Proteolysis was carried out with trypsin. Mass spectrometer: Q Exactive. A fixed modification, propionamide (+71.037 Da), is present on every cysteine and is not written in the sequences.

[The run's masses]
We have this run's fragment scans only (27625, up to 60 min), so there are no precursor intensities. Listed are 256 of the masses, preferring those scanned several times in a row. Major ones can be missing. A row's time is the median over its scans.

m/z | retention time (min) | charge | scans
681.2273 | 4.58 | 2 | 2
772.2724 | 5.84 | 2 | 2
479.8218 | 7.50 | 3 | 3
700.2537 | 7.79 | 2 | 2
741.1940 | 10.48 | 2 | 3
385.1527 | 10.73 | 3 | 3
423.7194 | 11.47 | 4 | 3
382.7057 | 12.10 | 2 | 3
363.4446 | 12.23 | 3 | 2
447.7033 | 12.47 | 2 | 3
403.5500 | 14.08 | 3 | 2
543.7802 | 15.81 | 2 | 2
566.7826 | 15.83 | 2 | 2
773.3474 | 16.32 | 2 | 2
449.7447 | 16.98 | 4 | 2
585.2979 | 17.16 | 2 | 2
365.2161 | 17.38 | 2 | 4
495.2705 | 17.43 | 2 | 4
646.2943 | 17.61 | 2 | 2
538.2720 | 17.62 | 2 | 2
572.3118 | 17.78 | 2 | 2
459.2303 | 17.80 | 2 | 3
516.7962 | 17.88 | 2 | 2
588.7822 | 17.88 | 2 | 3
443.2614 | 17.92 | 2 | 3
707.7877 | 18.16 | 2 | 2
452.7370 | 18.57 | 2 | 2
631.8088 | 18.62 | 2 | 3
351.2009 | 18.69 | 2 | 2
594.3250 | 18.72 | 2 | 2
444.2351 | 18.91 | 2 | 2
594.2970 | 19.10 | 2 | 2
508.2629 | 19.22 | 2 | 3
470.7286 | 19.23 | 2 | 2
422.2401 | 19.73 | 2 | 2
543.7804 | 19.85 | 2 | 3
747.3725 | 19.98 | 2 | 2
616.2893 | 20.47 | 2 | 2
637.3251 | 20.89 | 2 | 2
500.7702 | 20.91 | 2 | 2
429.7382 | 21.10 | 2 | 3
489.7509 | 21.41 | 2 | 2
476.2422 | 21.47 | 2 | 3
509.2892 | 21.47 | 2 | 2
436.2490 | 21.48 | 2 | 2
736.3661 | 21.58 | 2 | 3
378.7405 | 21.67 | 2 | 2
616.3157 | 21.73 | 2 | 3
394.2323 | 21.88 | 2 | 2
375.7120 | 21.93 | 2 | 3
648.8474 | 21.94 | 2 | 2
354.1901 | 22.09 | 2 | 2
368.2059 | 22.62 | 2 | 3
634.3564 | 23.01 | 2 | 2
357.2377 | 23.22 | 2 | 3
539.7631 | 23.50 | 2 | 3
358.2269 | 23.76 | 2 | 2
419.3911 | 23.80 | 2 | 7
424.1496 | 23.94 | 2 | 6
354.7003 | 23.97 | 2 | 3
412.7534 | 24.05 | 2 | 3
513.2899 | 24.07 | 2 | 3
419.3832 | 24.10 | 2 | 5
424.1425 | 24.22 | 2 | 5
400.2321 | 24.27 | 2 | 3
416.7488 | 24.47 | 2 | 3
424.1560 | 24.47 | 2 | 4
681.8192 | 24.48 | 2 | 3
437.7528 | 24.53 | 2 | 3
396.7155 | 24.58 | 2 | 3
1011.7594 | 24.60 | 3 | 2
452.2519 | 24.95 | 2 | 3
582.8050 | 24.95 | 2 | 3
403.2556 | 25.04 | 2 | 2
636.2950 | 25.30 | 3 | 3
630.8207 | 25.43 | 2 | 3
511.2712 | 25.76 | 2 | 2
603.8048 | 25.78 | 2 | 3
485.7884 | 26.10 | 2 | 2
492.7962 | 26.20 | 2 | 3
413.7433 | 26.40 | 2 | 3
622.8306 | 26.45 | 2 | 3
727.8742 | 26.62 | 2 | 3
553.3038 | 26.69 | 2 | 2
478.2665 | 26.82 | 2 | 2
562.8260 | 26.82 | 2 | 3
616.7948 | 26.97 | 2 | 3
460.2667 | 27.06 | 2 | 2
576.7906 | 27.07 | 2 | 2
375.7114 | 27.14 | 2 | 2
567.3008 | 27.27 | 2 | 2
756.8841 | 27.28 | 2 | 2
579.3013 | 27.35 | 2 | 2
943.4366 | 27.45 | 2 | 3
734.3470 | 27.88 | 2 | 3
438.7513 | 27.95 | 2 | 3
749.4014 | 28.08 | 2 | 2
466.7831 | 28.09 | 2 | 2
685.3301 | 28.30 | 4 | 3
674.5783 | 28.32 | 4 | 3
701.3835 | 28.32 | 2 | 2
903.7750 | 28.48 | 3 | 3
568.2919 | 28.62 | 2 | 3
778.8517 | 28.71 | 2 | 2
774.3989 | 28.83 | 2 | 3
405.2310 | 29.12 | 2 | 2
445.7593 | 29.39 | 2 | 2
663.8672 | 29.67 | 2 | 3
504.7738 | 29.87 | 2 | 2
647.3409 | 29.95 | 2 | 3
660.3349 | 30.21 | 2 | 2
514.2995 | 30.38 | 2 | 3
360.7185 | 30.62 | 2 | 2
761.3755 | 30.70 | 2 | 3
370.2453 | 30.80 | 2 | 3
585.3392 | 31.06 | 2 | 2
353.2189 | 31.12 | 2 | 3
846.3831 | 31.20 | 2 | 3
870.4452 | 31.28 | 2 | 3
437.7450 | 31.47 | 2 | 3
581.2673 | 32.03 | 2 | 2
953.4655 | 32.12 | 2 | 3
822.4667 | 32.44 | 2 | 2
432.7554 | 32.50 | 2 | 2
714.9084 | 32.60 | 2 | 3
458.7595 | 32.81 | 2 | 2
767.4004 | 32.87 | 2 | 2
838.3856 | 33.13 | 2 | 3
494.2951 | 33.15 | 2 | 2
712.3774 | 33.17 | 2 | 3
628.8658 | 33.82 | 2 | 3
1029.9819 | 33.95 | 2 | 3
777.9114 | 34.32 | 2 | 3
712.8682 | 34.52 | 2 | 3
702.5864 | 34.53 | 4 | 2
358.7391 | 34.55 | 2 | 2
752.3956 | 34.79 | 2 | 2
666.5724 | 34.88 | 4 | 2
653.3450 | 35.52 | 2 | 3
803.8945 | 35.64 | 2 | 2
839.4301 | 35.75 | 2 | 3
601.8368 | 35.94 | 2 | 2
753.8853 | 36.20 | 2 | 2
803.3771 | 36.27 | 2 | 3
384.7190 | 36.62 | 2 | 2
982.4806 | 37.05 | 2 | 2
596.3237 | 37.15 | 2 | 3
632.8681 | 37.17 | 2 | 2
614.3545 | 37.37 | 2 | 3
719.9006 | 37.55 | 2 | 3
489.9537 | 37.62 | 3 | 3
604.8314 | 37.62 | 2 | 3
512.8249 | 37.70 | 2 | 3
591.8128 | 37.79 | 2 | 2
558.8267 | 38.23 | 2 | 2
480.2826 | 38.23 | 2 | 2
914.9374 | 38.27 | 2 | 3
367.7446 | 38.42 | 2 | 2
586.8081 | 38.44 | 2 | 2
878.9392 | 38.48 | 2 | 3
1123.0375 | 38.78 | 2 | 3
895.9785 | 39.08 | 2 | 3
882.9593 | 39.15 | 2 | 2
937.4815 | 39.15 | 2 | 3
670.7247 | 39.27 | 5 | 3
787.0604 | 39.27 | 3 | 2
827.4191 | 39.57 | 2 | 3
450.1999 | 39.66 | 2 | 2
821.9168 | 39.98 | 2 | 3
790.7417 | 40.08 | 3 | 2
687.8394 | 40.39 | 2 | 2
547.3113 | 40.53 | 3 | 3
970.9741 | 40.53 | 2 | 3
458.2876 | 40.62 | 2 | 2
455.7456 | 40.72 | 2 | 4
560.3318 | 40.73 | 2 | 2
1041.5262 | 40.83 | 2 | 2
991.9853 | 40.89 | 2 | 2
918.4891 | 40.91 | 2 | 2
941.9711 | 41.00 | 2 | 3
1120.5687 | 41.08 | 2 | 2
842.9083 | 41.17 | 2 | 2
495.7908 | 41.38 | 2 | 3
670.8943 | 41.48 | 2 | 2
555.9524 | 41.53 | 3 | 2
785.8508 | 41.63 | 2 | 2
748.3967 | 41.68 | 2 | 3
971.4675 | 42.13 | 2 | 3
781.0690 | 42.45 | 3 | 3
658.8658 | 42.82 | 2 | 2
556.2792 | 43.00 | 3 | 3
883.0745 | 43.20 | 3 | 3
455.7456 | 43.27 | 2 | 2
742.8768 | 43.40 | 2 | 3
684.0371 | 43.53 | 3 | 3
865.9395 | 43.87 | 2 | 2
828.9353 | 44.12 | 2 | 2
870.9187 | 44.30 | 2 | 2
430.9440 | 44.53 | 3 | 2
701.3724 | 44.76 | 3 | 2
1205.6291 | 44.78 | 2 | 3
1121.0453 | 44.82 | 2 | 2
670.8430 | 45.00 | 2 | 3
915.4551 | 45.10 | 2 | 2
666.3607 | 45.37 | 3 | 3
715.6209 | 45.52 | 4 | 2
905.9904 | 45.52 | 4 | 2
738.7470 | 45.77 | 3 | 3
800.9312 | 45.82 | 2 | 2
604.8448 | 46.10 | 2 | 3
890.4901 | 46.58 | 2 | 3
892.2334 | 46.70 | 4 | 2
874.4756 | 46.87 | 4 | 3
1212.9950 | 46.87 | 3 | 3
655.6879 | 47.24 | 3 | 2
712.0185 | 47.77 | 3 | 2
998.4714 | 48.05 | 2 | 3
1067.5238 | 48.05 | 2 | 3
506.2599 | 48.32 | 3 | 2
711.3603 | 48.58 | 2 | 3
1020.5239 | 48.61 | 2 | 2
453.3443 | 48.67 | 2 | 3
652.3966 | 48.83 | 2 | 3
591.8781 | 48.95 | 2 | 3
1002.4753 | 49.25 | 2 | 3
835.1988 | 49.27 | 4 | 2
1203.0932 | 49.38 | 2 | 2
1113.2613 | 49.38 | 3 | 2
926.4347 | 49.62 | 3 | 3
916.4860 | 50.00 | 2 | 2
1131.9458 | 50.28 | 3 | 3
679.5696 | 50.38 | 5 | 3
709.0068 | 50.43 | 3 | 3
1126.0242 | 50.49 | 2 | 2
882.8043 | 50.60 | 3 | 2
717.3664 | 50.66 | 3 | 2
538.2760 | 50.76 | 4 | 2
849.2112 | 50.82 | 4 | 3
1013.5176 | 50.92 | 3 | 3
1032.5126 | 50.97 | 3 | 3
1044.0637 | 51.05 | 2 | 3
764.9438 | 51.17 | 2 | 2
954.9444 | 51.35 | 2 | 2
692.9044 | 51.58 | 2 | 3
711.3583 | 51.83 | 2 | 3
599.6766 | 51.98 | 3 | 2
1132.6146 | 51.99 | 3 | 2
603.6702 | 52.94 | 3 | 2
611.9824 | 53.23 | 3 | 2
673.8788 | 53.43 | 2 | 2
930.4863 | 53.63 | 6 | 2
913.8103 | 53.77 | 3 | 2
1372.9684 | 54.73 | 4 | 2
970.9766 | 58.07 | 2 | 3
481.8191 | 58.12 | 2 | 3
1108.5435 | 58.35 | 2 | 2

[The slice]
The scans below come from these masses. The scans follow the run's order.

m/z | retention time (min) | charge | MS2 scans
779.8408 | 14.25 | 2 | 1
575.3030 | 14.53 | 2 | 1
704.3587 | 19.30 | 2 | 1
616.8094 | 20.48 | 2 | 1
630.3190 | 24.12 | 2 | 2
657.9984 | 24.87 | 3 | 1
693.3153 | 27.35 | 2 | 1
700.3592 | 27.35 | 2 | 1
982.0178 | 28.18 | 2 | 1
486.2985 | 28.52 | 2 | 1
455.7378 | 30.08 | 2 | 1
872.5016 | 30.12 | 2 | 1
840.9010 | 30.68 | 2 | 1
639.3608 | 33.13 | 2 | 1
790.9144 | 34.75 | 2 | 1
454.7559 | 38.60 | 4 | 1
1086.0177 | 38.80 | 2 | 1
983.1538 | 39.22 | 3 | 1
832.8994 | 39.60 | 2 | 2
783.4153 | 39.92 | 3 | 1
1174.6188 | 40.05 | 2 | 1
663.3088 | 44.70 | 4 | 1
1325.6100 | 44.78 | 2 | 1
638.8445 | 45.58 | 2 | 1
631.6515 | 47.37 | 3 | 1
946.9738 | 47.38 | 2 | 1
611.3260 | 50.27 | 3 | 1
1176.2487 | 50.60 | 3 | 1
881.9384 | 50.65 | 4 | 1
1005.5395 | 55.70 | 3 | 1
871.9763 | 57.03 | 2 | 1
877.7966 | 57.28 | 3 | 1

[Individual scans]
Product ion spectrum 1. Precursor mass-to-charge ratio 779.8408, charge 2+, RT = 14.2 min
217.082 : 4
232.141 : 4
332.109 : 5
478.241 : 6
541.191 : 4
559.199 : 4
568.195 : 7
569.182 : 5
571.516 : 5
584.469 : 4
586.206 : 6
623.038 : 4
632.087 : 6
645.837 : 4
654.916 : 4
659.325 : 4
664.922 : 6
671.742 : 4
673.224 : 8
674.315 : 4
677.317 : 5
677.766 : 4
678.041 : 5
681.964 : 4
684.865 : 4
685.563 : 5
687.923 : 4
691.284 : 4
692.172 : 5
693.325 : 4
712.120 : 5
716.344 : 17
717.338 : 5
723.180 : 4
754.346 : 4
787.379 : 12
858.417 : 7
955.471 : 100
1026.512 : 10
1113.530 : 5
Best candidate: TDDNSAPAAGGNAANGR (probable)
Peak labels: 217.082 (b2) | 232.141 (y2) | 332.109 (b3) | 478.241 (y11^2) | 586.206 (b6-18) | 659.325 (y7) | 716.344 (y8) | 787.379 (y9) | 858.417 (y10) | 955.471 (y11) | 1026.512 (y12) | 1113.530 (y13)

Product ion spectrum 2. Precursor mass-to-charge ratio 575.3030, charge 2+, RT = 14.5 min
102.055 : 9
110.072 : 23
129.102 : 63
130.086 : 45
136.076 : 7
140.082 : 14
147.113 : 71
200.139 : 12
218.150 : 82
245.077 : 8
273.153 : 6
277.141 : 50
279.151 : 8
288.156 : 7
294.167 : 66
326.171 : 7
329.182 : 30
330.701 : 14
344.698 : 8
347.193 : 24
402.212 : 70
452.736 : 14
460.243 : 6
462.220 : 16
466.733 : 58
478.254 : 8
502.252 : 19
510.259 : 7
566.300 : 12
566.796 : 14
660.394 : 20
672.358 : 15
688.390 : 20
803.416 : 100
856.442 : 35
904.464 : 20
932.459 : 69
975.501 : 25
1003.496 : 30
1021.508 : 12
Best candidate: HRPSPIDEAK (confident)
Peak labels: 102.055 (immonium E) | 110.072 (immonium H) | 129.102 (y1-18) | 130.086 (y1-17) | 147.113 (y1) | 200.139 (y2-18) | 218.150 (y2) | 245.077 (internal DE) | 277.141 (b2-17) | 279.151 (b5-18^2) | 288.156 (b5^2) | 294.167 (b2) | 326.171 (internal PID) | 329.182 (y3-18) | 344.698 (b6^2) | 347.193 (y3) | 402.212 (b7^2) | 460.243 (b4-18) | 462.220 (y4) | 466.733 (b8^2) | 478.254 (b4) | 502.252 (b9^2) | 510.259 (internal PSPID) | 566.300 (parent-18^2) | 566.796 (parent-17^2) | 660.394 (a6) | 672.358 (y6) | 688.390 (b6) | 803.416 (b7) | 856.442 (y8) | 904.464 (a8) | 932.459 (b8) | 975.501 (a9) | 1003.496 (b9)

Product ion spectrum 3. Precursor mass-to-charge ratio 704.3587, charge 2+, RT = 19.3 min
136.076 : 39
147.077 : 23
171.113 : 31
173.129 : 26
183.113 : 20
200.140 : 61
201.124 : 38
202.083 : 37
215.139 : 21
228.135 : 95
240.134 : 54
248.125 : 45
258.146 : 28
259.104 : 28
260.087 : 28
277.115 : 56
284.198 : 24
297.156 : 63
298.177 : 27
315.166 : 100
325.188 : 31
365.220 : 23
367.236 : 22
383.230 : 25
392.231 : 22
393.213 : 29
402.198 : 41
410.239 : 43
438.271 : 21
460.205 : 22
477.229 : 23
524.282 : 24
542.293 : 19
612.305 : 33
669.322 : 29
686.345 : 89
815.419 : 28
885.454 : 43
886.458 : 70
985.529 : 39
Best candidate: no reliable match

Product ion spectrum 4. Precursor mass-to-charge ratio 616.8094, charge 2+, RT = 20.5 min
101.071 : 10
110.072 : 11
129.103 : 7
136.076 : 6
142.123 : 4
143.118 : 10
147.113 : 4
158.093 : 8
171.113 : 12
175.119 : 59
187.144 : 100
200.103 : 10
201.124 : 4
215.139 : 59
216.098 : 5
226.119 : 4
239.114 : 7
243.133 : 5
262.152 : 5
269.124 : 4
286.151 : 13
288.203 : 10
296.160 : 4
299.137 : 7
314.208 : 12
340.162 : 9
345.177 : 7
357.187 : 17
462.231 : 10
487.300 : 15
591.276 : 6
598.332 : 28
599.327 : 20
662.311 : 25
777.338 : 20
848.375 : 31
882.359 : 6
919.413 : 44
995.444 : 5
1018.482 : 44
Best candidate: TIVAADAETADR (confident)
Peak labels: 143.118 (internal VA-28) | 158.093 (y1-17) | 171.113 (internal VA) | 175.119 (y1) | 187.144 (a2) | 215.139 (b2) | 314.208 (b3) | 462.231 (y4) | 591.276 (y5) | 662.311 (y6) | 777.338 (y7) | 848.375 (y8) | 919.413 (y9) | 1018.482 (y10)

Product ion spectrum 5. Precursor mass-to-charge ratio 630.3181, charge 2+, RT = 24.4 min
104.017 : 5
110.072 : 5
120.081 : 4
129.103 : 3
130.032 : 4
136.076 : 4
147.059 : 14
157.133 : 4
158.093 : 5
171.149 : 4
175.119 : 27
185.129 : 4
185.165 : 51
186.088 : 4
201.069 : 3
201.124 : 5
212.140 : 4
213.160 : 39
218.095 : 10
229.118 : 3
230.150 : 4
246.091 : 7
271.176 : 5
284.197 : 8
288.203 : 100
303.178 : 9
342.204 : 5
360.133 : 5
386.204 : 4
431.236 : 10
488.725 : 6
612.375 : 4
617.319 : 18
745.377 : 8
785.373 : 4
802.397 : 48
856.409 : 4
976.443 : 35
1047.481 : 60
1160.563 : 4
Best candidate: VLACGQWQQR (confident)
Peak labels: 157.133 (internal LA-28) | 158.093 (y1-17) | 175.119 (y1) | 185.129 (internal LA) | 185.165 (a2) | 186.088 (internal GQ) | 213.160 (b2) | 218.095 (internal AC-28) | 246.091 (internal AC) | 284.197 (b3) | 303.178 (y2) | 360.133 (internal CGQ) | 431.236 (y3) | 488.725 (y7^2) | 617.319 (y4) | 745.377 (y5) | 785.373 (y6-17) | 802.397 (y6) | 976.443 (y7) | 1047.481 (y8) | 1160.563 (y9)

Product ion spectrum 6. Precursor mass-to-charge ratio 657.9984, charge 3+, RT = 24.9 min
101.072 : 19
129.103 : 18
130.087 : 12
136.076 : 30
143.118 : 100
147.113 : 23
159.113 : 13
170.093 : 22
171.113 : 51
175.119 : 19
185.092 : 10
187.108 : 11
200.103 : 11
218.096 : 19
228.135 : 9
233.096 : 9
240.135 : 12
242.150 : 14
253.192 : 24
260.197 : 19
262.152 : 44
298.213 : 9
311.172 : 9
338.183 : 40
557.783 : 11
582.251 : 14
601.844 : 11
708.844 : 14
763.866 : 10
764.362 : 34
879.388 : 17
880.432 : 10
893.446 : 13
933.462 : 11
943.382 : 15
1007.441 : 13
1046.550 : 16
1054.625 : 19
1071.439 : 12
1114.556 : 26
Best candidate: GIASVQTNSPHEAQYEIK (possible); alternatively GIASVQTNSPHEAQYELK (possible)
Peak labels, assuming the first: 101.072 (immonium Q) | 129.103 (y1-18) | 130.087 (y1-17) | 136.076 (immonium Y) | 143.118 (a2) | 147.113 (y1) | 159.113 (internal SV-28) | 171.113 (b2) | 185.092 (internal SP) | 187.108 (internal SV) | 200.103 (internal AQ) | 228.135 (internal VQ) | 242.150 (b3) | 260.197 (y2) | 311.172 (b4-18) | 557.783 (y9^2) | 708.844 (y12^2) | 763.866 (y13-18^2) | 764.362 (y13-17^2) | 1114.556 (y9)

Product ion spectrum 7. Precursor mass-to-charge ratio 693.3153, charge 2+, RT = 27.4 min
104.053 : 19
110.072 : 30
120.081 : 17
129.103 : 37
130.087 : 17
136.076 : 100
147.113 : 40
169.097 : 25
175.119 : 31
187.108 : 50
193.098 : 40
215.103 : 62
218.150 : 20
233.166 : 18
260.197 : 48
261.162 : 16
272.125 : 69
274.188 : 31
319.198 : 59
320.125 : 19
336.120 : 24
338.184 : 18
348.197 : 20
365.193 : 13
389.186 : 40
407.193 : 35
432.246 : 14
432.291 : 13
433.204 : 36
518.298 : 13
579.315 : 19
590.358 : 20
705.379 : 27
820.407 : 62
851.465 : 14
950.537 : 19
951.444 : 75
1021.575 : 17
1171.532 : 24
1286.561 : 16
Best candidate: VDGYMDDSAITAK (confident)
Peak labels: 104.053 (immonium M) | 129.103 (y1-18) | 130.087 (y1-17) | 136.076 (immonium Y) | 147.113 (y1) | 187.108 (a2) | 215.103 (b2) | 218.150 (y2) | 272.125 (b3) | 319.198 (y3) | 336.120 (internal DGY) | 590.358 (y6) | 705.379 (y7) | 820.407 (y8) | 951.444 (y9) | 1171.532 (y11) | 1286.561 (y12)

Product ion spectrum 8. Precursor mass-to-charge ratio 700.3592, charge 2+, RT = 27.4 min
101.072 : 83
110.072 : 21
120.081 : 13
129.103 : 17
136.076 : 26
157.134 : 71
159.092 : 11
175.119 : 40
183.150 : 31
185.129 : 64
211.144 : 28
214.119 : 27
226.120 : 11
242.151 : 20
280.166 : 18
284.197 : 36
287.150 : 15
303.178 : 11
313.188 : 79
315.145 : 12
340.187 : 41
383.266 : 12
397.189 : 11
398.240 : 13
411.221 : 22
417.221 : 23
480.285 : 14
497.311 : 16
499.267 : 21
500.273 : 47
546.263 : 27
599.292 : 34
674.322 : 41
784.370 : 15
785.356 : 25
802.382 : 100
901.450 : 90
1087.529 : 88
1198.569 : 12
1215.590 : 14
Best candidate: ALQWVQQENQR (confident)
Peak labels: 101.072 (immonium Q) | 157.134 (a2) | 159.092 (immonium W) | 175.119 (y1) | 185.129 (b2) | 242.151 (internal LQ) | 287.150 (internal QW-28) | 303.178 (y2) | 313.188 (b3) | 315.145 (internal QW) | 417.221 (y3) | 499.267 (b4) | 546.263 (y4) | 599.292 (y9-18^2) | 674.322 (y5) | 784.370 (y6-18) | 785.356 (y6-17) | 802.382 (y6) | 901.450 (y7) | 1087.529 (y8) | 1198.569 (y9-17) | 1215.590 (y9)

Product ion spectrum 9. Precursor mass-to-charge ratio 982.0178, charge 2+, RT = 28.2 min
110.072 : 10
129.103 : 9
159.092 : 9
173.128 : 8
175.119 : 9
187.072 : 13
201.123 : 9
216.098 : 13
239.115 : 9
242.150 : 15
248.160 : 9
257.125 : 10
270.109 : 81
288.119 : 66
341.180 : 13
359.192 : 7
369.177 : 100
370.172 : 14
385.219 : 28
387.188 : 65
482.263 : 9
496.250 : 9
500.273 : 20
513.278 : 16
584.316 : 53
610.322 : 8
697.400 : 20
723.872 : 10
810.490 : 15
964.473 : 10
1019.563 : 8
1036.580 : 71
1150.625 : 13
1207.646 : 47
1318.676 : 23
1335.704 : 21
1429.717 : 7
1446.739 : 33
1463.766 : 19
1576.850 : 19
Best candidate: DATVIQQGNPELIAQHTK (confident)
Peak labels: 110.072 (immonium H) | 129.103 (y1-18) | 173.128 (internal TV-28) | 187.072 (b2) | 201.123 (internal TV) | 239.115 (internal HT) | 242.150 (internal IQ) | 248.160 (y2) | 257.125 (internal QQ) | 270.109 (b3-18) | 288.119 (b3) | 359.192 (a4) | 369.177 (b4-18) | 385.219 (y3) | 387.188 (b4) | 482.263 (b5-18) | 496.250 (y4-17) | 500.273 (b5) | 513.278 (y4) | 584.316 (y5) | 610.322 (b6-18) | 697.400 (y6) | 723.872 (y13-17^2) | 810.490 (y7) | 1019.563 (y9-17) | 1036.580 (y9) | 1150.625 (y10) | 1207.646 (y11) | 1318.676 (y12-17) | 1335.704 (y12) | 1446.739 (y13-17) | 1463.766 (y13) | 1576.850 (y14)

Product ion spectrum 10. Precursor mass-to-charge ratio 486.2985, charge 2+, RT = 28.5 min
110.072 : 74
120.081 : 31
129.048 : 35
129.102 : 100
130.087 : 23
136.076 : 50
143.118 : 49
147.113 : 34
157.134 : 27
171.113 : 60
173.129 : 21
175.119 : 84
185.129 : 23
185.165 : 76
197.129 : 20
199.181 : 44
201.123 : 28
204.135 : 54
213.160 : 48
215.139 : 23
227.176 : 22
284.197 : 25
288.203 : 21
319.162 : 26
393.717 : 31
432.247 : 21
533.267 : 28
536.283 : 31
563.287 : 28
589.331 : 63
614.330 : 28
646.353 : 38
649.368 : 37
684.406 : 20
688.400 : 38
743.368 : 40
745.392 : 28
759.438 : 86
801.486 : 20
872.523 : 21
Best candidate: VALVGLSGAGK (possible); alternatively VAIVGLSGAGK (possible)
Peak labels, assuming the first: 129.102 (y1-18) | 130.087 (y1-17) | 143.118 (a2) | 147.113 (y1) | 171.113 (b2) | 204.135 (y2) | 284.197 (b3) | 589.331 (y7) | 688.400 (y8) | 801.486 (y9) | 872.523 (y10)

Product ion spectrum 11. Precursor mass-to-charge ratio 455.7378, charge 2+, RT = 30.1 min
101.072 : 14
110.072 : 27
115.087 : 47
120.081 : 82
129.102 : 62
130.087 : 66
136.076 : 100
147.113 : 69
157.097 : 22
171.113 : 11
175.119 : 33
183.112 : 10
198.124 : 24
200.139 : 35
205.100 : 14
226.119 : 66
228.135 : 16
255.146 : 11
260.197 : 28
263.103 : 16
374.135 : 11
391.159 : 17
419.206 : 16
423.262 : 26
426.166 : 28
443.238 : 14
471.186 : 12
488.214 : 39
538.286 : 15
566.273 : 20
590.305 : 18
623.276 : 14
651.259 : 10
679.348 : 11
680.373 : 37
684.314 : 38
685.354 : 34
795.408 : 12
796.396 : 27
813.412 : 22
Best candidate: PQFDYLK (confident)
Peak labels: 101.072 (immonium Q) | 120.081 (immonium F) | 129.102 (y1-18) | 130.087 (y1-17) | 136.076 (immonium Y) | 147.113 (y1) | 198.124 (a2) | 226.119 (b2) | 260.197 (y2) | 263.103 (internal FD) | 391.159 (internal QFD) | 423.262 (y3) | 426.166 (internal FDY) | 471.186 (b4-17) | 488.214 (b4) | 538.286 (y4) | 685.354 (y5) | 795.408 (y6-18) | 796.396 (y6-17) | 813.412 (y6)

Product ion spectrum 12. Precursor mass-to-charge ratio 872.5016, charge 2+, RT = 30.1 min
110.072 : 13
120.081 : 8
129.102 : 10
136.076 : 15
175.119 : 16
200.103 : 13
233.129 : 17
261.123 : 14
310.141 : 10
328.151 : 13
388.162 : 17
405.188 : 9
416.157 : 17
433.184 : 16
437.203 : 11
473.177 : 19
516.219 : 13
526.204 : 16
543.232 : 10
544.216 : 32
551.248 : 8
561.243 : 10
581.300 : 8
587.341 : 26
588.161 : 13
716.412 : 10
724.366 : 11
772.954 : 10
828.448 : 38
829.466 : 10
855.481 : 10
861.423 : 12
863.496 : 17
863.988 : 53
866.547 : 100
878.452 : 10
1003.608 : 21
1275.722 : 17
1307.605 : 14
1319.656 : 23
Best candidate: QAIGVSNAHPPLVVVSR (probable)
Peak labels: 110.072 (immonium H) | 175.119 (y1) | 200.103 (b2) | 716.412 (y14^2) | 724.366 (b8-17) | 772.954 (y15^2) | 861.423 (b9-17) | 863.496 (parent-18^2) | 863.988 (parent-17^2) | 866.547 (y8) | 878.452 (b9) | 1003.608 (y9) | 1275.722 (y12)

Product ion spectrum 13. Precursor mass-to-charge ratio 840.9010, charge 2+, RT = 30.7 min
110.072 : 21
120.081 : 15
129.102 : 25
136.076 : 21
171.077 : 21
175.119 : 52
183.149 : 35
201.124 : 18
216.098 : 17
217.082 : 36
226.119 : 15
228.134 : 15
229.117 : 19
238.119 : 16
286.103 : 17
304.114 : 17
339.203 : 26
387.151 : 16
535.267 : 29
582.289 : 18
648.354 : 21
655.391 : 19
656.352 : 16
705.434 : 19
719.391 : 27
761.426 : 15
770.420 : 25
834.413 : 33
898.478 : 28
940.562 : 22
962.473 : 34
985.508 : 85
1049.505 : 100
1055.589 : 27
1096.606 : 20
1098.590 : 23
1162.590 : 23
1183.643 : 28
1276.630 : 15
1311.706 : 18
Best candidate: TDSTNLSQDALNM(+15.99)VR (confident)
Peak labels: 175.119 (y1) | 201.124 (internal LS) | 216.098 (internal TN) | 217.082 (b2) | 228.134 (internal NL) | 286.103 (b3-18) | 304.114 (b3) | 387.151 (b4-18) | 535.267 (y4) | 648.354 (y5) | 655.391 (y6-64) | 719.391 (y6) | 770.420 (y7-64) | 834.413 (y7) | 898.478 (y8-64) | 962.473 (y8) | 985.508 (y9-64) | 1049.505 (y9) | 1098.590 (y10-64) | 1162.590 (y10) | 1276.630 (y11)

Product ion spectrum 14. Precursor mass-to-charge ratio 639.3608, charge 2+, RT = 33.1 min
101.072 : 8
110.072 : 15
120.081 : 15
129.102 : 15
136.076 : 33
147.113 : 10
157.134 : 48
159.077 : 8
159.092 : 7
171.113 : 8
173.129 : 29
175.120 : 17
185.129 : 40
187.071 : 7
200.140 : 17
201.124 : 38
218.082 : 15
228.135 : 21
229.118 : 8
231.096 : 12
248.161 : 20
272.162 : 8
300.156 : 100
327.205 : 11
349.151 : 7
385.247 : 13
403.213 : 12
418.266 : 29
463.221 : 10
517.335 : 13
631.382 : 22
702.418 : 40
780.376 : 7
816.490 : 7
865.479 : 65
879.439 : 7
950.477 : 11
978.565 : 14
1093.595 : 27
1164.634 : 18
Best candidate: IADIYANVGITK (confident)
Peak labels: 129.102 (y1-18) | 136.076 (immonium Y) | 147.113 (y1) | 157.134 (a2) | 159.077 (internal AD-28) | 171.113 (internal GI) | 185.129 (b2) | 187.071 (internal AD) | 201.124 (internal DI-28) | 229.118 (internal DI) | 248.161 (y2) | 272.162 (a3) | 300.156 (b3) | 349.151 (internal YAN) | 418.266 (y4) | 463.221 (internal ADIY) | 517.335 (y5) | 631.382 (y6) | 702.418 (y7) | 865.479 (y8) | 978.565 (y9) | 1093.595 (y10) | 1164.634 (y11)
Further peaks fit a co-eluting peptide: TEVAVVYDPMR (2+), giving 175.120 (y1) | 231.096 (b2) | 403.213 (y3) | 780.376 (y6) | 879.439 (y7) | 950.477 (y8)

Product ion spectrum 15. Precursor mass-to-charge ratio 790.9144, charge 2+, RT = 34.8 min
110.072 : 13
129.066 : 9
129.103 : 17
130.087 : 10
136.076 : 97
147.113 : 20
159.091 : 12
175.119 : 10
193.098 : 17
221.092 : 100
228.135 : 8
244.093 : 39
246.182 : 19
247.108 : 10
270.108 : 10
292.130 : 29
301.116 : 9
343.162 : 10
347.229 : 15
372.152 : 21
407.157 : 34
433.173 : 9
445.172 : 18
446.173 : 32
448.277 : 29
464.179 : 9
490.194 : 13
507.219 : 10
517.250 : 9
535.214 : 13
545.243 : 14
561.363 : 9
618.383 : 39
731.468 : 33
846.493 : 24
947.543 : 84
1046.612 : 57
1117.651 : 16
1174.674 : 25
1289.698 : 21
Best candidate: YGADGAVTDIGLTTVK (confident)
Peak labels: 129.066 (internal GA) | 129.103 (y1-18) | 130.087 (y1-17) | 136.076 (immonium Y) | 147.113 (y1) | 193.098 (a2) | 221.092 (b2) | 228.135 (internal GAV) | 244.093 (internal GAD) | 246.182 (y2) | 292.130 (b3) | 301.116 (internal GADG) | 343.162 (internal DGAV) | 347.229 (y3) | 407.157 (b4) | 448.277 (y4) | 464.179 (b5) | 507.219 (a6) | 535.214 (b6) | 561.363 (y5) | 618.383 (y6) | 731.468 (y7) | 846.493 (y8) | 947.543 (y9) | 1046.612 (y10) | 1117.651 (y11) | 1174.674 (y12) | 1289.698 (y13)

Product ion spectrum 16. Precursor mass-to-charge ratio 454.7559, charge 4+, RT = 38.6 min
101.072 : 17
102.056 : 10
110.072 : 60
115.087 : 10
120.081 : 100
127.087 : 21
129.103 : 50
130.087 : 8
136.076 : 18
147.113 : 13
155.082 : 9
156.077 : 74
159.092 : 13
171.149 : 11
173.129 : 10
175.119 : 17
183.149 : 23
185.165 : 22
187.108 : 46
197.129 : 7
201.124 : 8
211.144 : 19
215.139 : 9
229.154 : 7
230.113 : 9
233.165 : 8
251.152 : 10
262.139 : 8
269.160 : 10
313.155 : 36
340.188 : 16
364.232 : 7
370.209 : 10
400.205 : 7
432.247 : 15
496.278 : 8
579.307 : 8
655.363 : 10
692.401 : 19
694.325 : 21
Best candidate: LKPLELTQTHWVTLH (possible)
Peak labels: 101.072 (immonium Q) | 102.056 (immonium E) | 110.072 (immonium H) | 156.077 (y1) | 159.092 (immonium W) | 251.152 (y2-18) | 269.160 (y2) | 340.188 (internal PLE) | 370.209 (y3) | 655.363 (y5)

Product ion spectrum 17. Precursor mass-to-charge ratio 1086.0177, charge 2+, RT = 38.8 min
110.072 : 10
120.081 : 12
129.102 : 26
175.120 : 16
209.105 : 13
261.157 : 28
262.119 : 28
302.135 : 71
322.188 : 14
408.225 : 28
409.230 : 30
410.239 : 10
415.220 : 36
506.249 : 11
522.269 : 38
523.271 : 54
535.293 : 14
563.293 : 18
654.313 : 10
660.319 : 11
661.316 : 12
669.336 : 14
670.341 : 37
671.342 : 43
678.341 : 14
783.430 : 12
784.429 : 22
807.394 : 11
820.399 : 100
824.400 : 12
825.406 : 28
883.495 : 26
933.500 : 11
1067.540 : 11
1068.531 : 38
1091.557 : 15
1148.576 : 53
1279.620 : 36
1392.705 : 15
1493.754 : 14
Best candidate: DGTSTSQTLMGGTIPGMTTGTR via the M+1 peak (probable)
Peak labels: 175.120 (y1) | 820.399 (y8) | 1091.557 (y11) | 1148.576 (y12) | 1279.620 (y13) | 1392.705 (y14) | 1493.754 (y15)

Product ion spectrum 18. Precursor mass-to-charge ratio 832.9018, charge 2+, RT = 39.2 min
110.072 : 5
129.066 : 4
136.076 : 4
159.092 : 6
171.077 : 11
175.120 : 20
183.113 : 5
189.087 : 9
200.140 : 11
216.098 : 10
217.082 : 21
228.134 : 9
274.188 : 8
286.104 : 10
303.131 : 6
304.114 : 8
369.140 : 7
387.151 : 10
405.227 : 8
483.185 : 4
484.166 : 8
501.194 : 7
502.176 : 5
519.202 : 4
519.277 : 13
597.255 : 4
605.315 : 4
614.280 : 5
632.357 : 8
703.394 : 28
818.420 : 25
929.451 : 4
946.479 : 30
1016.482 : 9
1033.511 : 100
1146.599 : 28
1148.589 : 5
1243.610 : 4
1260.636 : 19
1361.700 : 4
Compared with scan 13, this peptide measures about 16.00 Da lighter. Shared peaks include that scan's b2, b3 and y1. Moved by the same mass: that scan's y4 to 519.277, y5 to 632.357, y6 to 703.394, y7 to 818.420, y8 to 946.479.
Best candidate: TDSTNLSQDALNMVR (confident)
Peak labels: 175.120 (y1) | 189.087 (a2) | 200.140 (internal NL-28) | 216.098 (internal TN) | 217.082 (b2) | 228.134 (internal NL) | 274.188 (y2) | 286.104 (b3-18) | 303.131 (internal STN) | 304.114 (b3) | 387.151 (b4-18) | 405.227 (y3) | 501.194 (b5-18) | 502.176 (b5-17) | 519.202 (b5) | 519.277 (y4) | 614.280 (b6-18) | 632.357 (y5) | 703.394 (y6) | 818.420 (y7) | 929.451 (y8-17) | 946.479 (y8) | 1016.482 (y9-17) | 1033.511 (y9) | 1146.599 (y10) | 1243.610 (y11-17) | 1260.636 (y11)

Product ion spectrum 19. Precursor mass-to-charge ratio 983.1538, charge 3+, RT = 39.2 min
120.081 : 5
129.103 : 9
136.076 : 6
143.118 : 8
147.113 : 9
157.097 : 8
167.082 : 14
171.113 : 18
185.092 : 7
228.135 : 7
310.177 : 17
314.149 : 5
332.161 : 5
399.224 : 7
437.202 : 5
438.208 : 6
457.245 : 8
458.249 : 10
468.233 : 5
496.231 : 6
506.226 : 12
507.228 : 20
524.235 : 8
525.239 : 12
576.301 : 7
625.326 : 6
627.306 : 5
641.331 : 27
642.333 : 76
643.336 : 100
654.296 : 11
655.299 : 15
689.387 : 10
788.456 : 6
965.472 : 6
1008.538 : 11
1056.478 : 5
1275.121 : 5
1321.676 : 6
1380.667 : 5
Best candidate: VALDPYTTHGQDGVIDEQGYVINDVTK (possible); alternatively VALDPYTTHGQDGVLDEQGYVINDVTK (possible)
Peak labels, assuming the first: 129.103 (y1-18) | 136.076 (immonium Y) | 143.118 (a2) | 147.113 (y1) | 171.113 (b2) | 399.224 (b4) | 576.301 (y5) | 641.331 (b6-18) | 689.387 (y6) | 788.456 (y7) | 1008.538 (y9) | 1275.121 (y23^2) | 1380.667 (y12)

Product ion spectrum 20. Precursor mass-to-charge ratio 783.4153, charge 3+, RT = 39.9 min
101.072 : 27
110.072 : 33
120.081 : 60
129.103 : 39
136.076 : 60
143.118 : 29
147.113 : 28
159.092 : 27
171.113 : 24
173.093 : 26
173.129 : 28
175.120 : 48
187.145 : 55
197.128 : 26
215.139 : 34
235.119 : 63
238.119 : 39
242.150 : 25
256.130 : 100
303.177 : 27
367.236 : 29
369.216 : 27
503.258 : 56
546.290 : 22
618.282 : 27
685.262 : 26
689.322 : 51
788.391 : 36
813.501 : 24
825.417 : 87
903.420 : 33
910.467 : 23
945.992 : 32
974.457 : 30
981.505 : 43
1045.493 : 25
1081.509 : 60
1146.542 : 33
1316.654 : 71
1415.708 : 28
Best candidate: ATTLAAGLPHVGLTAADVADAEQR (confident)
Peak labels: 101.072 (immonium Q) | 110.072 (immonium H) | 143.118 (internal GL-28) | 171.113 (internal GL) | 173.093 (b2) | 175.120 (y1) | 187.145 (internal TL-28) | 197.128 (internal TL-18) | 215.139 (internal TL) | 235.119 (internal PH) | 242.150 (internal AGL) | 256.130 (b3-18) | 303.177 (y2) | 369.216 (b4-18) | 503.258 (y4) | 618.282 (y5) | 689.322 (y6) | 788.391 (y7) | 825.417 (y16^2) | 903.420 (y8) | 910.467 (y18^2) | 945.992 (y19^2) | 974.457 (y9) | 981.505 (y20^2) | 1045.493 (y10) | 1146.542 (y11) | 1316.654 (y13) | 1415.708 (y14)

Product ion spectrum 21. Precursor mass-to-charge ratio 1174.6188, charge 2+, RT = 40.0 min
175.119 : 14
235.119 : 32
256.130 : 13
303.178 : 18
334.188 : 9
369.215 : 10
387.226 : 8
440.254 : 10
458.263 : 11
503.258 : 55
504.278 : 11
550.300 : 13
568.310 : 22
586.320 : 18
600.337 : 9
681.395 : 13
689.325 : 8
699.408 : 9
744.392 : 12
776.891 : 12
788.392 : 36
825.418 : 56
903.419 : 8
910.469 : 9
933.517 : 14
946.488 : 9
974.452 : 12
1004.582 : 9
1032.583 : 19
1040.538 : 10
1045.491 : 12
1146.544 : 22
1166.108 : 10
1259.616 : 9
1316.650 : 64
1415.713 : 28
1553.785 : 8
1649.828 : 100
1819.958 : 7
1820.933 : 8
Same neutral mass as scan 20, in a different charge state and at about the same time. The peaks in common include scan 20's y8, y9, y10, y11, y13, y14, y16^2 and y18^2.
Best candidate: ATTLAAGLPHVGLTAADVADAEQR (confident)
Peak labels: 175.119 (y1) | 235.119 (internal PH) | 256.130 (b3-18) | 303.178 (y2) | 334.188 (internal PHV) | 369.215 (b4-18) | 387.226 (b4) | 440.254 (b5-18) | 458.263 (b5) | 503.258 (y4) | 568.310 (b7-18) | 586.320 (b7) | 681.395 (b8-18) | 689.325 (y6) | 699.408 (b8) | 776.891 (y15^2) | 788.392 (y7) | 825.418 (y16^2) | 903.419 (y8) | 910.469 (y18^2) | 933.517 (b10) | 974.452 (y9) | 1032.583 (b11) | 1045.491 (y10) | 1146.544 (y11) | 1166.108 (parent-17^2) | 1259.616 (y12) | 1316.650 (y13) | 1415.713 (y14) | 1649.828 (y16)

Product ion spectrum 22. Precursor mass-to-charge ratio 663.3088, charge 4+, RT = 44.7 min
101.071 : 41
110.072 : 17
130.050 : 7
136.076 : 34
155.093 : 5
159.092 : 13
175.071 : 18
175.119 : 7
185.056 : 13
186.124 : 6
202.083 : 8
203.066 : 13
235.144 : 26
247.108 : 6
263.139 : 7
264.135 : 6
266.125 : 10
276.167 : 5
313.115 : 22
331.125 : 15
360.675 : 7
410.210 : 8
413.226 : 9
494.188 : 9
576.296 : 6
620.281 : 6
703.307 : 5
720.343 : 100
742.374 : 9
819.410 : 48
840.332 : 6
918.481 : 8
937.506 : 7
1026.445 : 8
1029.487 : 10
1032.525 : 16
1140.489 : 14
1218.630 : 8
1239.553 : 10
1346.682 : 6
Best candidate: DSQYVSDWWHQSVNVVGSYHTR (confident)
Peak labels: 101.071 (immonium Q) | 110.072 (immonium H) | 136.076 (immonium Y) | 159.092 (immonium W) | 175.071 (a2) | 175.119 (y1) | 185.056 (b2-18) | 203.066 (b2) | 235.144 (internal YV-28) | 263.139 (internal YV) | 266.125 (internal HQ) | 276.167 (y2) | 313.115 (b3-18) | 331.125 (b3) | 360.675 (y6^2) | 410.210 (y7^2) | 413.226 (y3) | 494.188 (b4) | 720.343 (y6) | 742.374 (y13^2) | 819.410 (y7) | 918.481 (y8) | 1029.487 (y17^2) | 1032.525 (y9) | 1218.630 (y11) | 1346.682 (y12)

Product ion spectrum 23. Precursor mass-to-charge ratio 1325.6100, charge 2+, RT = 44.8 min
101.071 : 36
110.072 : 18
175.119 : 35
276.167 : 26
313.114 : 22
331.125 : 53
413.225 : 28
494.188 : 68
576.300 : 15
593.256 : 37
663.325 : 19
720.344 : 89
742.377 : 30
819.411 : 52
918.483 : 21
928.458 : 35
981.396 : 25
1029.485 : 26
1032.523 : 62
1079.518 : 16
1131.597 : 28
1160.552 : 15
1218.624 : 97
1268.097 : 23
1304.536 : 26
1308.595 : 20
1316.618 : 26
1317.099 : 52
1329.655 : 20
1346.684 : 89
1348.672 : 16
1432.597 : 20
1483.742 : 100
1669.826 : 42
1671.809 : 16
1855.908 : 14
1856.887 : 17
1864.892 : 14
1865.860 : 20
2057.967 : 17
Same neutral mass as scan 22, at another charge and at about the same time. Shared peaks include that scan's y6, y7, y8, y9, y11, y12, y13^2 and y17^2.
Best candidate: DSQYVSDWWHQSVNVVGSYHTR (confident)
Peak labels: 101.071 (immonium Q) | 110.072 (immonium H) | 175.119 (y1) | 276.167 (y2) | 313.114 (b3-18) | 331.125 (b3) | 413.225 (y3) | 494.188 (b4) | 593.256 (b5) | 663.325 (y5) | 720.344 (y6) | 742.377 (y13^2) | 819.411 (y7) | 918.483 (y8) | 928.458 (y15^2) | 981.396 (b8) | 1029.485 (y17^2) | 1032.523 (y9) | 1131.597 (y10) | 1160.552 (y19^2) | 1218.624 (y11) | 1268.097 (y21^2) | 1304.536 (b10) | 1316.618 (parent-18^2) | 1317.099 (parent-17^2) | 1329.655 (y12-17) | 1346.684 (y12) | 1432.597 (b11) | 1483.742 (y13) | 1669.826 (y14) | 1855.908 (y15) | 2057.967 (y17)

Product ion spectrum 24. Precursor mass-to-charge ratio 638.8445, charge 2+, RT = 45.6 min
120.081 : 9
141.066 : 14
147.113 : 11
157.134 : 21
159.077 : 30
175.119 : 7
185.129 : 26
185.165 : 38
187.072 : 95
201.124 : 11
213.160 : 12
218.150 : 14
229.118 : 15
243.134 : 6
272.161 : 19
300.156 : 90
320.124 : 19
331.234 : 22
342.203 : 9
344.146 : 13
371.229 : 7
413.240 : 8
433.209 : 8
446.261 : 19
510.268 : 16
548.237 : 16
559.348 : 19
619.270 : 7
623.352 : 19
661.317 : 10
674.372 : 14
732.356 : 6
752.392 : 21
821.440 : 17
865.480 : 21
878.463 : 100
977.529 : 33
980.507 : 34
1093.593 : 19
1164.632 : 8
Best candidate: GELVGFDIDLAK (likely); alternatively GELVGFDIDIAK (unlikely)
Peak labels, assuming the first: 120.081 (immonium F) | 147.113 (y1) | 159.077 (a2) | 185.165 (internal LV-28) | 187.072 (b2) | 201.124 (y2-17) | 213.160 (internal LV) | 218.150 (y2) | 229.118 (internal DI) | 243.134 (internal EL) | 272.161 (a3) | 300.156 (b3) | 320.124 (internal GFD) | 331.234 (y3) | 342.203 (internal ELV) | 344.146 (internal DID) | 433.209 (internal GFDI) | 446.261 (y4) | 559.348 (y5) | 674.372 (y6) | 821.440 (y7) | 878.463 (y8) | 977.529 (y9)
Further peaks fit a co-eluting peptide: LALDLEIATYR (2+), giving 175.119 (y1) | 185.129 (b2) | 413.240 (b4) | 510.268 (y4) | 623.352 (y5) | 752.392 (y6) | 865.480 (y7) | 980.507 (y8) | 1093.593 (y9) | 1164.632 (y10)

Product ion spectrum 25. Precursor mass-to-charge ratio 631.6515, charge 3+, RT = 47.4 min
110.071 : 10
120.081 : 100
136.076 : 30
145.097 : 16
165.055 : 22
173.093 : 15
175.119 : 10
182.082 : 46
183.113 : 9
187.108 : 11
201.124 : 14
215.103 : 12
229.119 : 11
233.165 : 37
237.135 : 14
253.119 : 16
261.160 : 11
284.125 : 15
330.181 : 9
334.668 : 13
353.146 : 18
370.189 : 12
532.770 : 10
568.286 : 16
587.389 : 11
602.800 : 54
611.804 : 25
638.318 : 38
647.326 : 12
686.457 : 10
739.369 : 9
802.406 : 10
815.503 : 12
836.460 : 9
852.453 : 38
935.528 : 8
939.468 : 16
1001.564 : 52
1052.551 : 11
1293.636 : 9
Best candidate: VHFFHALPDASAFVTAY (confident)
Peak labels: 110.071 (immonium H) | 120.081 (immonium F) | 136.076 (immonium Y) | 145.097 (internal TA-28) | 173.093 (internal TA) | 182.082 (y1) | 183.113 (internal VT-18) | 201.124 (internal VT) | 237.135 (b2) | 253.119 (y2) | 284.125 (internal PDA) | 334.668 (b5^2) | 370.189 (b6^2) | 532.770 (b9^2) | 568.286 (b10^2) | 602.800 (b11-18^2) | 611.804 (b11^2) | 638.318 (b12-18^2) | 647.326 (b12^2) | 739.369 (b6) | 852.453 (b7) | 1293.636 (b12)

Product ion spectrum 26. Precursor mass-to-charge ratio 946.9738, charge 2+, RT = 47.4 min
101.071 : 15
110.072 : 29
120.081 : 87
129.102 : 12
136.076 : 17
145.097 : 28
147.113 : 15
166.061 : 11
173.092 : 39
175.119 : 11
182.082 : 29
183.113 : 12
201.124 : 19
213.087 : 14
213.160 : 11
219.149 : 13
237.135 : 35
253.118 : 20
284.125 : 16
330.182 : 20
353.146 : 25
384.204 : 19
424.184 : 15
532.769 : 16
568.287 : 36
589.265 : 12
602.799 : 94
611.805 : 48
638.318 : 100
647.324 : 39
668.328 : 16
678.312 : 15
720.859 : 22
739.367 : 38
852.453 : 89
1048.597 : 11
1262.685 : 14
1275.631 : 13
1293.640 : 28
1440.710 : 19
The same neutral mass as scan 25, in a different charge state and at about the same time. Shared peaks include that scan's b7, b9^2, b10^2, b11^2, b12, b12^2, y1 and y2.
Best candidate: VHFFHALPDASAFVTAY (confident)
Peak labels: 110.072 (immonium H) | 120.081 (immonium F) | 136.076 (immonium Y) | 145.097 (internal TA-28) | 173.092 (internal TA) | 182.082 (y1) | 183.113 (internal VT-18) | 201.124 (internal VT) | 213.087 (internal PD) | 237.135 (b2) | 253.118 (y2) | 284.125 (internal PDA) | 384.204 (b3) | 532.769 (b9^2) | 568.287 (b10^2) | 589.265 (internal PDASAF) | 602.799 (b11-18^2) | 611.805 (b11^2) | 638.318 (b12-18^2) | 647.324 (b12^2) | 668.328 (b5) | 720.859 (b13^2) | 739.367 (b6) | 852.453 (b7) | 1275.631 (b12-18) | 1293.640 (b12) | 1440.710 (b13)

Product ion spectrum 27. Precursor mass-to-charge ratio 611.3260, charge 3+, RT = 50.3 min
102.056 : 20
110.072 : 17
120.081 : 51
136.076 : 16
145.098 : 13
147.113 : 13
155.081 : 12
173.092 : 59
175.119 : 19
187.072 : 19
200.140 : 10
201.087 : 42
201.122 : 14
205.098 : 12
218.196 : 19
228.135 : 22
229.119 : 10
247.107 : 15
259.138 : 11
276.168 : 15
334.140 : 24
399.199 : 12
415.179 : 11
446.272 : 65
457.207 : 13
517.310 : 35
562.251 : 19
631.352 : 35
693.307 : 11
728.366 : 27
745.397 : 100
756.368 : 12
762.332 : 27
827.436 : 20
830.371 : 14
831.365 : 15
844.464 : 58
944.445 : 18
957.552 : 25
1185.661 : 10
Best candidate: AEFGEIDILVNNAGITR (confident)
Peak labels: 102.056 (immonium E) | 120.081 (immonium F) | 173.092 (a2) | 175.119 (y1) | 187.072 (internal GE) | 201.087 (b2) | 201.122 (internal ID-28) | 205.098 (internal FG) | 229.119 (internal ID) | 259.138 (y2-17) | 276.168 (y2) | 334.140 (internal EFG) | 399.199 (internal VNNA) | 446.272 (y4) | 517.310 (y5) | 631.352 (y6) | 728.366 (y7-17) | 745.397 (y7) | 762.332 (b7) | 827.436 (y8-17) | 844.464 (y8) | 957.552 (y9) | 1185.661 (y11)

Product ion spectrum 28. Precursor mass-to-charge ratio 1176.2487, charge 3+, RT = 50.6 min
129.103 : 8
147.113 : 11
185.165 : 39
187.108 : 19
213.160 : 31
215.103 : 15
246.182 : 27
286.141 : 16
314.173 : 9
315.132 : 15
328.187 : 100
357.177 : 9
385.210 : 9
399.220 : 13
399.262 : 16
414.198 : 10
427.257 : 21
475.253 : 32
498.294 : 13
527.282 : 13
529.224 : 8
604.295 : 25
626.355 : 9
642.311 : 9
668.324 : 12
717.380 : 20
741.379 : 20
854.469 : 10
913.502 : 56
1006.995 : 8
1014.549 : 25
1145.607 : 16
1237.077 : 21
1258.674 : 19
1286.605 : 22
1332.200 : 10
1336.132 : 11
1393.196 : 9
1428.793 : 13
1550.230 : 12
Best candidate: LVDVAQDLVVTEDDCGTHDGILMTPVIEGGDVK via the M+2 peak (confident)
Peak labels: 129.103 (y1-18) | 147.113 (y1) | 185.165 (a2) | 187.108 (internal VD-28) | 213.160 (b2) | 215.103 (internal VD) | 246.182 (y2) | 286.141 (internal DVA) | 314.173 (internal VDV) | 315.132 (internal AQD) | 328.187 (b3) | 357.177 (internal QDL) | 385.210 (internal VDVA) | 399.262 (a4) | 414.198 (internal DVAQ) | 427.257 (b4) | 475.253 (y5) | 498.294 (b5) | 604.295 (y6) | 626.355 (b6) | 717.380 (y7) | 741.379 (b7) | 854.469 (b8) | 913.502 (y9) | 1006.995 (y19^2) | 1014.549 (y10) | 1237.077 (y23^2) | 1258.674 (y12) | 1286.605 (y24^2) | 1336.132 (y25^2) | 1428.793 (y14)

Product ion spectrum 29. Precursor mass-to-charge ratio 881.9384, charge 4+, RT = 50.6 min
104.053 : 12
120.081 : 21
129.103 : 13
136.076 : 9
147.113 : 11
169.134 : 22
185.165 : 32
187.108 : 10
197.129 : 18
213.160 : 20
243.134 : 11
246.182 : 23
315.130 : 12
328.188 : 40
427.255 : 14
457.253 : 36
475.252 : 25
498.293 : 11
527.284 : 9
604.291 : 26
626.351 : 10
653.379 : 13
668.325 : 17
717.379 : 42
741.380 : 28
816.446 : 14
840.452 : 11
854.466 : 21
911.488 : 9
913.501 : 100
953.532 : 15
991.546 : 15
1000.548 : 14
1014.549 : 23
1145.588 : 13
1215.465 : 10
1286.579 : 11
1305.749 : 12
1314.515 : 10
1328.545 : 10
Best candidate: LVDVAQDLVVTEDDCGTHDGILMTPVIEGGDVK (confident)
Peak labels: 104.053 (immonium M) | 129.103 (y1-18) | 147.113 (y1) | 169.134 (internal PV-28) | 185.165 (a2) | 197.129 (internal PV) | 213.160 (b2) | 243.134 (internal IE) | 246.182 (y2) | 315.130 (internal AQD) | 328.188 (b3) | 427.255 (b4) | 457.253 (y9^2) | 475.252 (y5) | 498.293 (b5) | 604.291 (y6) | 626.351 (b6) | 717.379 (y7) | 741.380 (b7) | 816.446 (y8) | 854.466 (b8) | 913.501 (y9) | 953.532 (b9) | 1014.549 (y10) | 1145.588 (y11)

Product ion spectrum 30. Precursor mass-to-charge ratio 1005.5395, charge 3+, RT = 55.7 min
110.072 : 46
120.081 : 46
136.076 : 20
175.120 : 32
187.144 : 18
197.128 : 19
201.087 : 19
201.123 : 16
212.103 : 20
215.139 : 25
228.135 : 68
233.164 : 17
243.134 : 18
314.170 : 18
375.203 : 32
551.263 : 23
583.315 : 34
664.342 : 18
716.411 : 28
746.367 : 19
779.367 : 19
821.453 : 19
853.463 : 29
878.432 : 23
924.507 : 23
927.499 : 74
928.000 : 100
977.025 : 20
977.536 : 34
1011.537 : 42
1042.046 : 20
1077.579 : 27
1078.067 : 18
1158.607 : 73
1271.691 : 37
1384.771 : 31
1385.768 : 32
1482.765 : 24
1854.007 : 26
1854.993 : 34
Best candidate: GAVFIEEIAEVPDGSILIFSAHGVSQAVR via the M+3 peak (confident)
Peak labels: 110.072 (immonium H) | 120.081 (immonium F) | 175.120 (y1) | 197.128 (internal VP) | 201.087 (internal AE) | 201.123 (internal SI) | 215.139 (internal IE-28) | 228.135 (b3) | 243.134 (internal IE) | 314.170 (internal EIA) | 375.203 (b4) | 716.411 (y7) | 746.367 (b7) | 821.453 (y16^2) | 853.463 (y8) | 924.507 (y9) | 927.499 (y18^2) | 928.000 (y18^2 iso1) | 977.025 (y19^2) | 1011.537 (y10) | 1158.607 (b11) | 1271.691 (y12) | 1384.771 (y13) | 1385.768 (y13 iso1) | 1854.007 (b18)

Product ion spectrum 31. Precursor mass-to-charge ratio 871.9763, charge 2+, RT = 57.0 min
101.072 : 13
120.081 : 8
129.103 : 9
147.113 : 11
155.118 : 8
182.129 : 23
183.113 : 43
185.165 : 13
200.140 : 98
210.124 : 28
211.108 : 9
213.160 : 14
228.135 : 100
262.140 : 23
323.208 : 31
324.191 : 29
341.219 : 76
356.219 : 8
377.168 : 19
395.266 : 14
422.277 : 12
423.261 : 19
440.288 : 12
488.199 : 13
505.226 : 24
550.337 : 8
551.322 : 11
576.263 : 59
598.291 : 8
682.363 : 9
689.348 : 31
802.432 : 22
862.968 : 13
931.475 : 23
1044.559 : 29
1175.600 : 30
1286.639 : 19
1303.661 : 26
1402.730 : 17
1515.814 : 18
Best candidate: QVLVQMLELLAQDDK (confident)
Peak labels: 101.072 (a1) | 129.103 (y1-18) | 147.113 (y1) | 185.165 (internal VL-28) | 200.140 (a2) | 210.124 (b2-18) | 211.108 (b2-17) | 213.160 (internal VL) | 228.135 (b2) | 262.140 (y2) | 323.208 (b3-18) | 324.191 (b3-17) | 341.219 (b3) | 356.219 (internal LEL) | 377.168 (y3) | 422.277 (b4-18) | 423.261 (b4-17) | 440.288 (b4) | 488.199 (y4-17) | 505.226 (y4) | 550.337 (b5-18) | 551.322 (b5-17) | 576.263 (y5) | 682.363 (b6-17) | 689.348 (y6) | 802.432 (y7) | 862.968 (parent-18^2) | 931.475 (y8) | 1044.559 (y9) | 1175.600 (y10) | 1286.639 (y11-17) | 1303.661 (y11) | 1402.730 (y12) | 1515.814 (y13)

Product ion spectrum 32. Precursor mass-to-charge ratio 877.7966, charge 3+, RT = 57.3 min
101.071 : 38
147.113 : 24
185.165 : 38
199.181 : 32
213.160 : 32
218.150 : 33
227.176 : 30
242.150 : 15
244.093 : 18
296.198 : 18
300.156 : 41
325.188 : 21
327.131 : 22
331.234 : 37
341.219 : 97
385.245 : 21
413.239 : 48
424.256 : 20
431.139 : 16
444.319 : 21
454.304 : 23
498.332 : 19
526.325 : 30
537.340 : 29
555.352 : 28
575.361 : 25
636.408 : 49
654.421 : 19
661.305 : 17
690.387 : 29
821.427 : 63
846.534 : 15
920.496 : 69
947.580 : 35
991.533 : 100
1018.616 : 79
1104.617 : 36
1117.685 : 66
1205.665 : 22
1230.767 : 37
Best candidate: LVQLTVAEDDVDQTLAVMDMLLAK (confident)
Peak labels: 101.071 (immonium Q) | 147.113 (y1) | 185.165 (a2) | 199.181 (internal LL-28) | 213.160 (b2) | 218.150 (y2) | 227.176 (internal LL) | 242.150 (internal QL) | 244.093 (internal DQ) | 300.156 (internal VAE) | 331.234 (y3) | 341.219 (b3) | 385.245 (internal LTVA) | 431.139 (internal AEDD) | 444.319 (y4) | 454.304 (b4) | 537.340 (b5-18) | 555.352 (b5) | 575.361 (y5) | 636.408 (b6-18) | 654.421 (b6) | 690.387 (y6) | 821.427 (y7) | 920.496 (y8) | 991.533 (y9) | 1104.617 (y10) | 1205.665 (y11)

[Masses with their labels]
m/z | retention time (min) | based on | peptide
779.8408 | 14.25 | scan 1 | TDDNSAPAAGGNAANGR
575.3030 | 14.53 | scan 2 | HRPSPIDEAK
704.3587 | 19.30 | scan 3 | unlabelled
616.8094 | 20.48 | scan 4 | TIVAADAETADR
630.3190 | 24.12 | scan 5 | VLACGQWQQR
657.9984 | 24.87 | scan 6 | GIASVQTNSPHEAQYEIK (I or L uncertain)
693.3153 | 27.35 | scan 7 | VDGYMDDSAITAK
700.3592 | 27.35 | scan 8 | ALQWVQQENQR
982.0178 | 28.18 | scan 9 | DATVIQQGNPELIAQHTK
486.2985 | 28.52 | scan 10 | VALVGLSGAGK (I or L uncertain)
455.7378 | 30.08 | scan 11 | PQFDYLK
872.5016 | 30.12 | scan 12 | QAIGVSNAHPPLVVVSR
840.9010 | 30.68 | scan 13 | TDSTNLSQDALNM(+15.99)VR
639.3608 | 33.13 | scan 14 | IADIYANVGITK
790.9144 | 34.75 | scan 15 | YGADGAVTDIGLTTVK
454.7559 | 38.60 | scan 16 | LKPLELTQTHWVTLH (only a guess)
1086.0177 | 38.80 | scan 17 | DGTSTSQTLMGGTIPGMTTGTR via the M+1 peak
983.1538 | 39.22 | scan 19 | VALDPYTTHGQDGVIDEQGYVINDVTK (I or L uncertain)
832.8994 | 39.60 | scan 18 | TDSTNLSQDALNMVR
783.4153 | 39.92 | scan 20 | ATTLAAGLPHVGLTAADVADAEQR
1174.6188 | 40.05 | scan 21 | ATTLAAGLPHVGLTAADVADAEQR
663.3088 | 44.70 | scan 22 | DSQYVSDWWHQSVNVVGSYHTR
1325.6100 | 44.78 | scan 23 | DSQYVSDWWHQSVNVVGSYHTR
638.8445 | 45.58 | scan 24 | GELVGFDIDLAK (I or L uncertain)
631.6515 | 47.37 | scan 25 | VHFFHALPDASAFVTAY
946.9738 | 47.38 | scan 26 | VHFFHALPDASAFVTAY
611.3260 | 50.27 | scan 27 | AEFGEIDILVNNAGITR
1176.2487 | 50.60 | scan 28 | LVDVAQDLVVTEDDCGTHDGILMTPVIEGGDVK via the M+2 peak
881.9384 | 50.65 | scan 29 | LVDVAQDLVVTEDDCGTHDGILMTPVIEGGDVK
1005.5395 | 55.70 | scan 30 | GAVFIEEIAEVPDGSILIFSAHGVSQAVR via the M+3 peak
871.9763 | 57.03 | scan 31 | QVLVQMLELLAQDDK
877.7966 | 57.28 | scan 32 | LVQLTVAEDDVDQTLAVMDMLLAK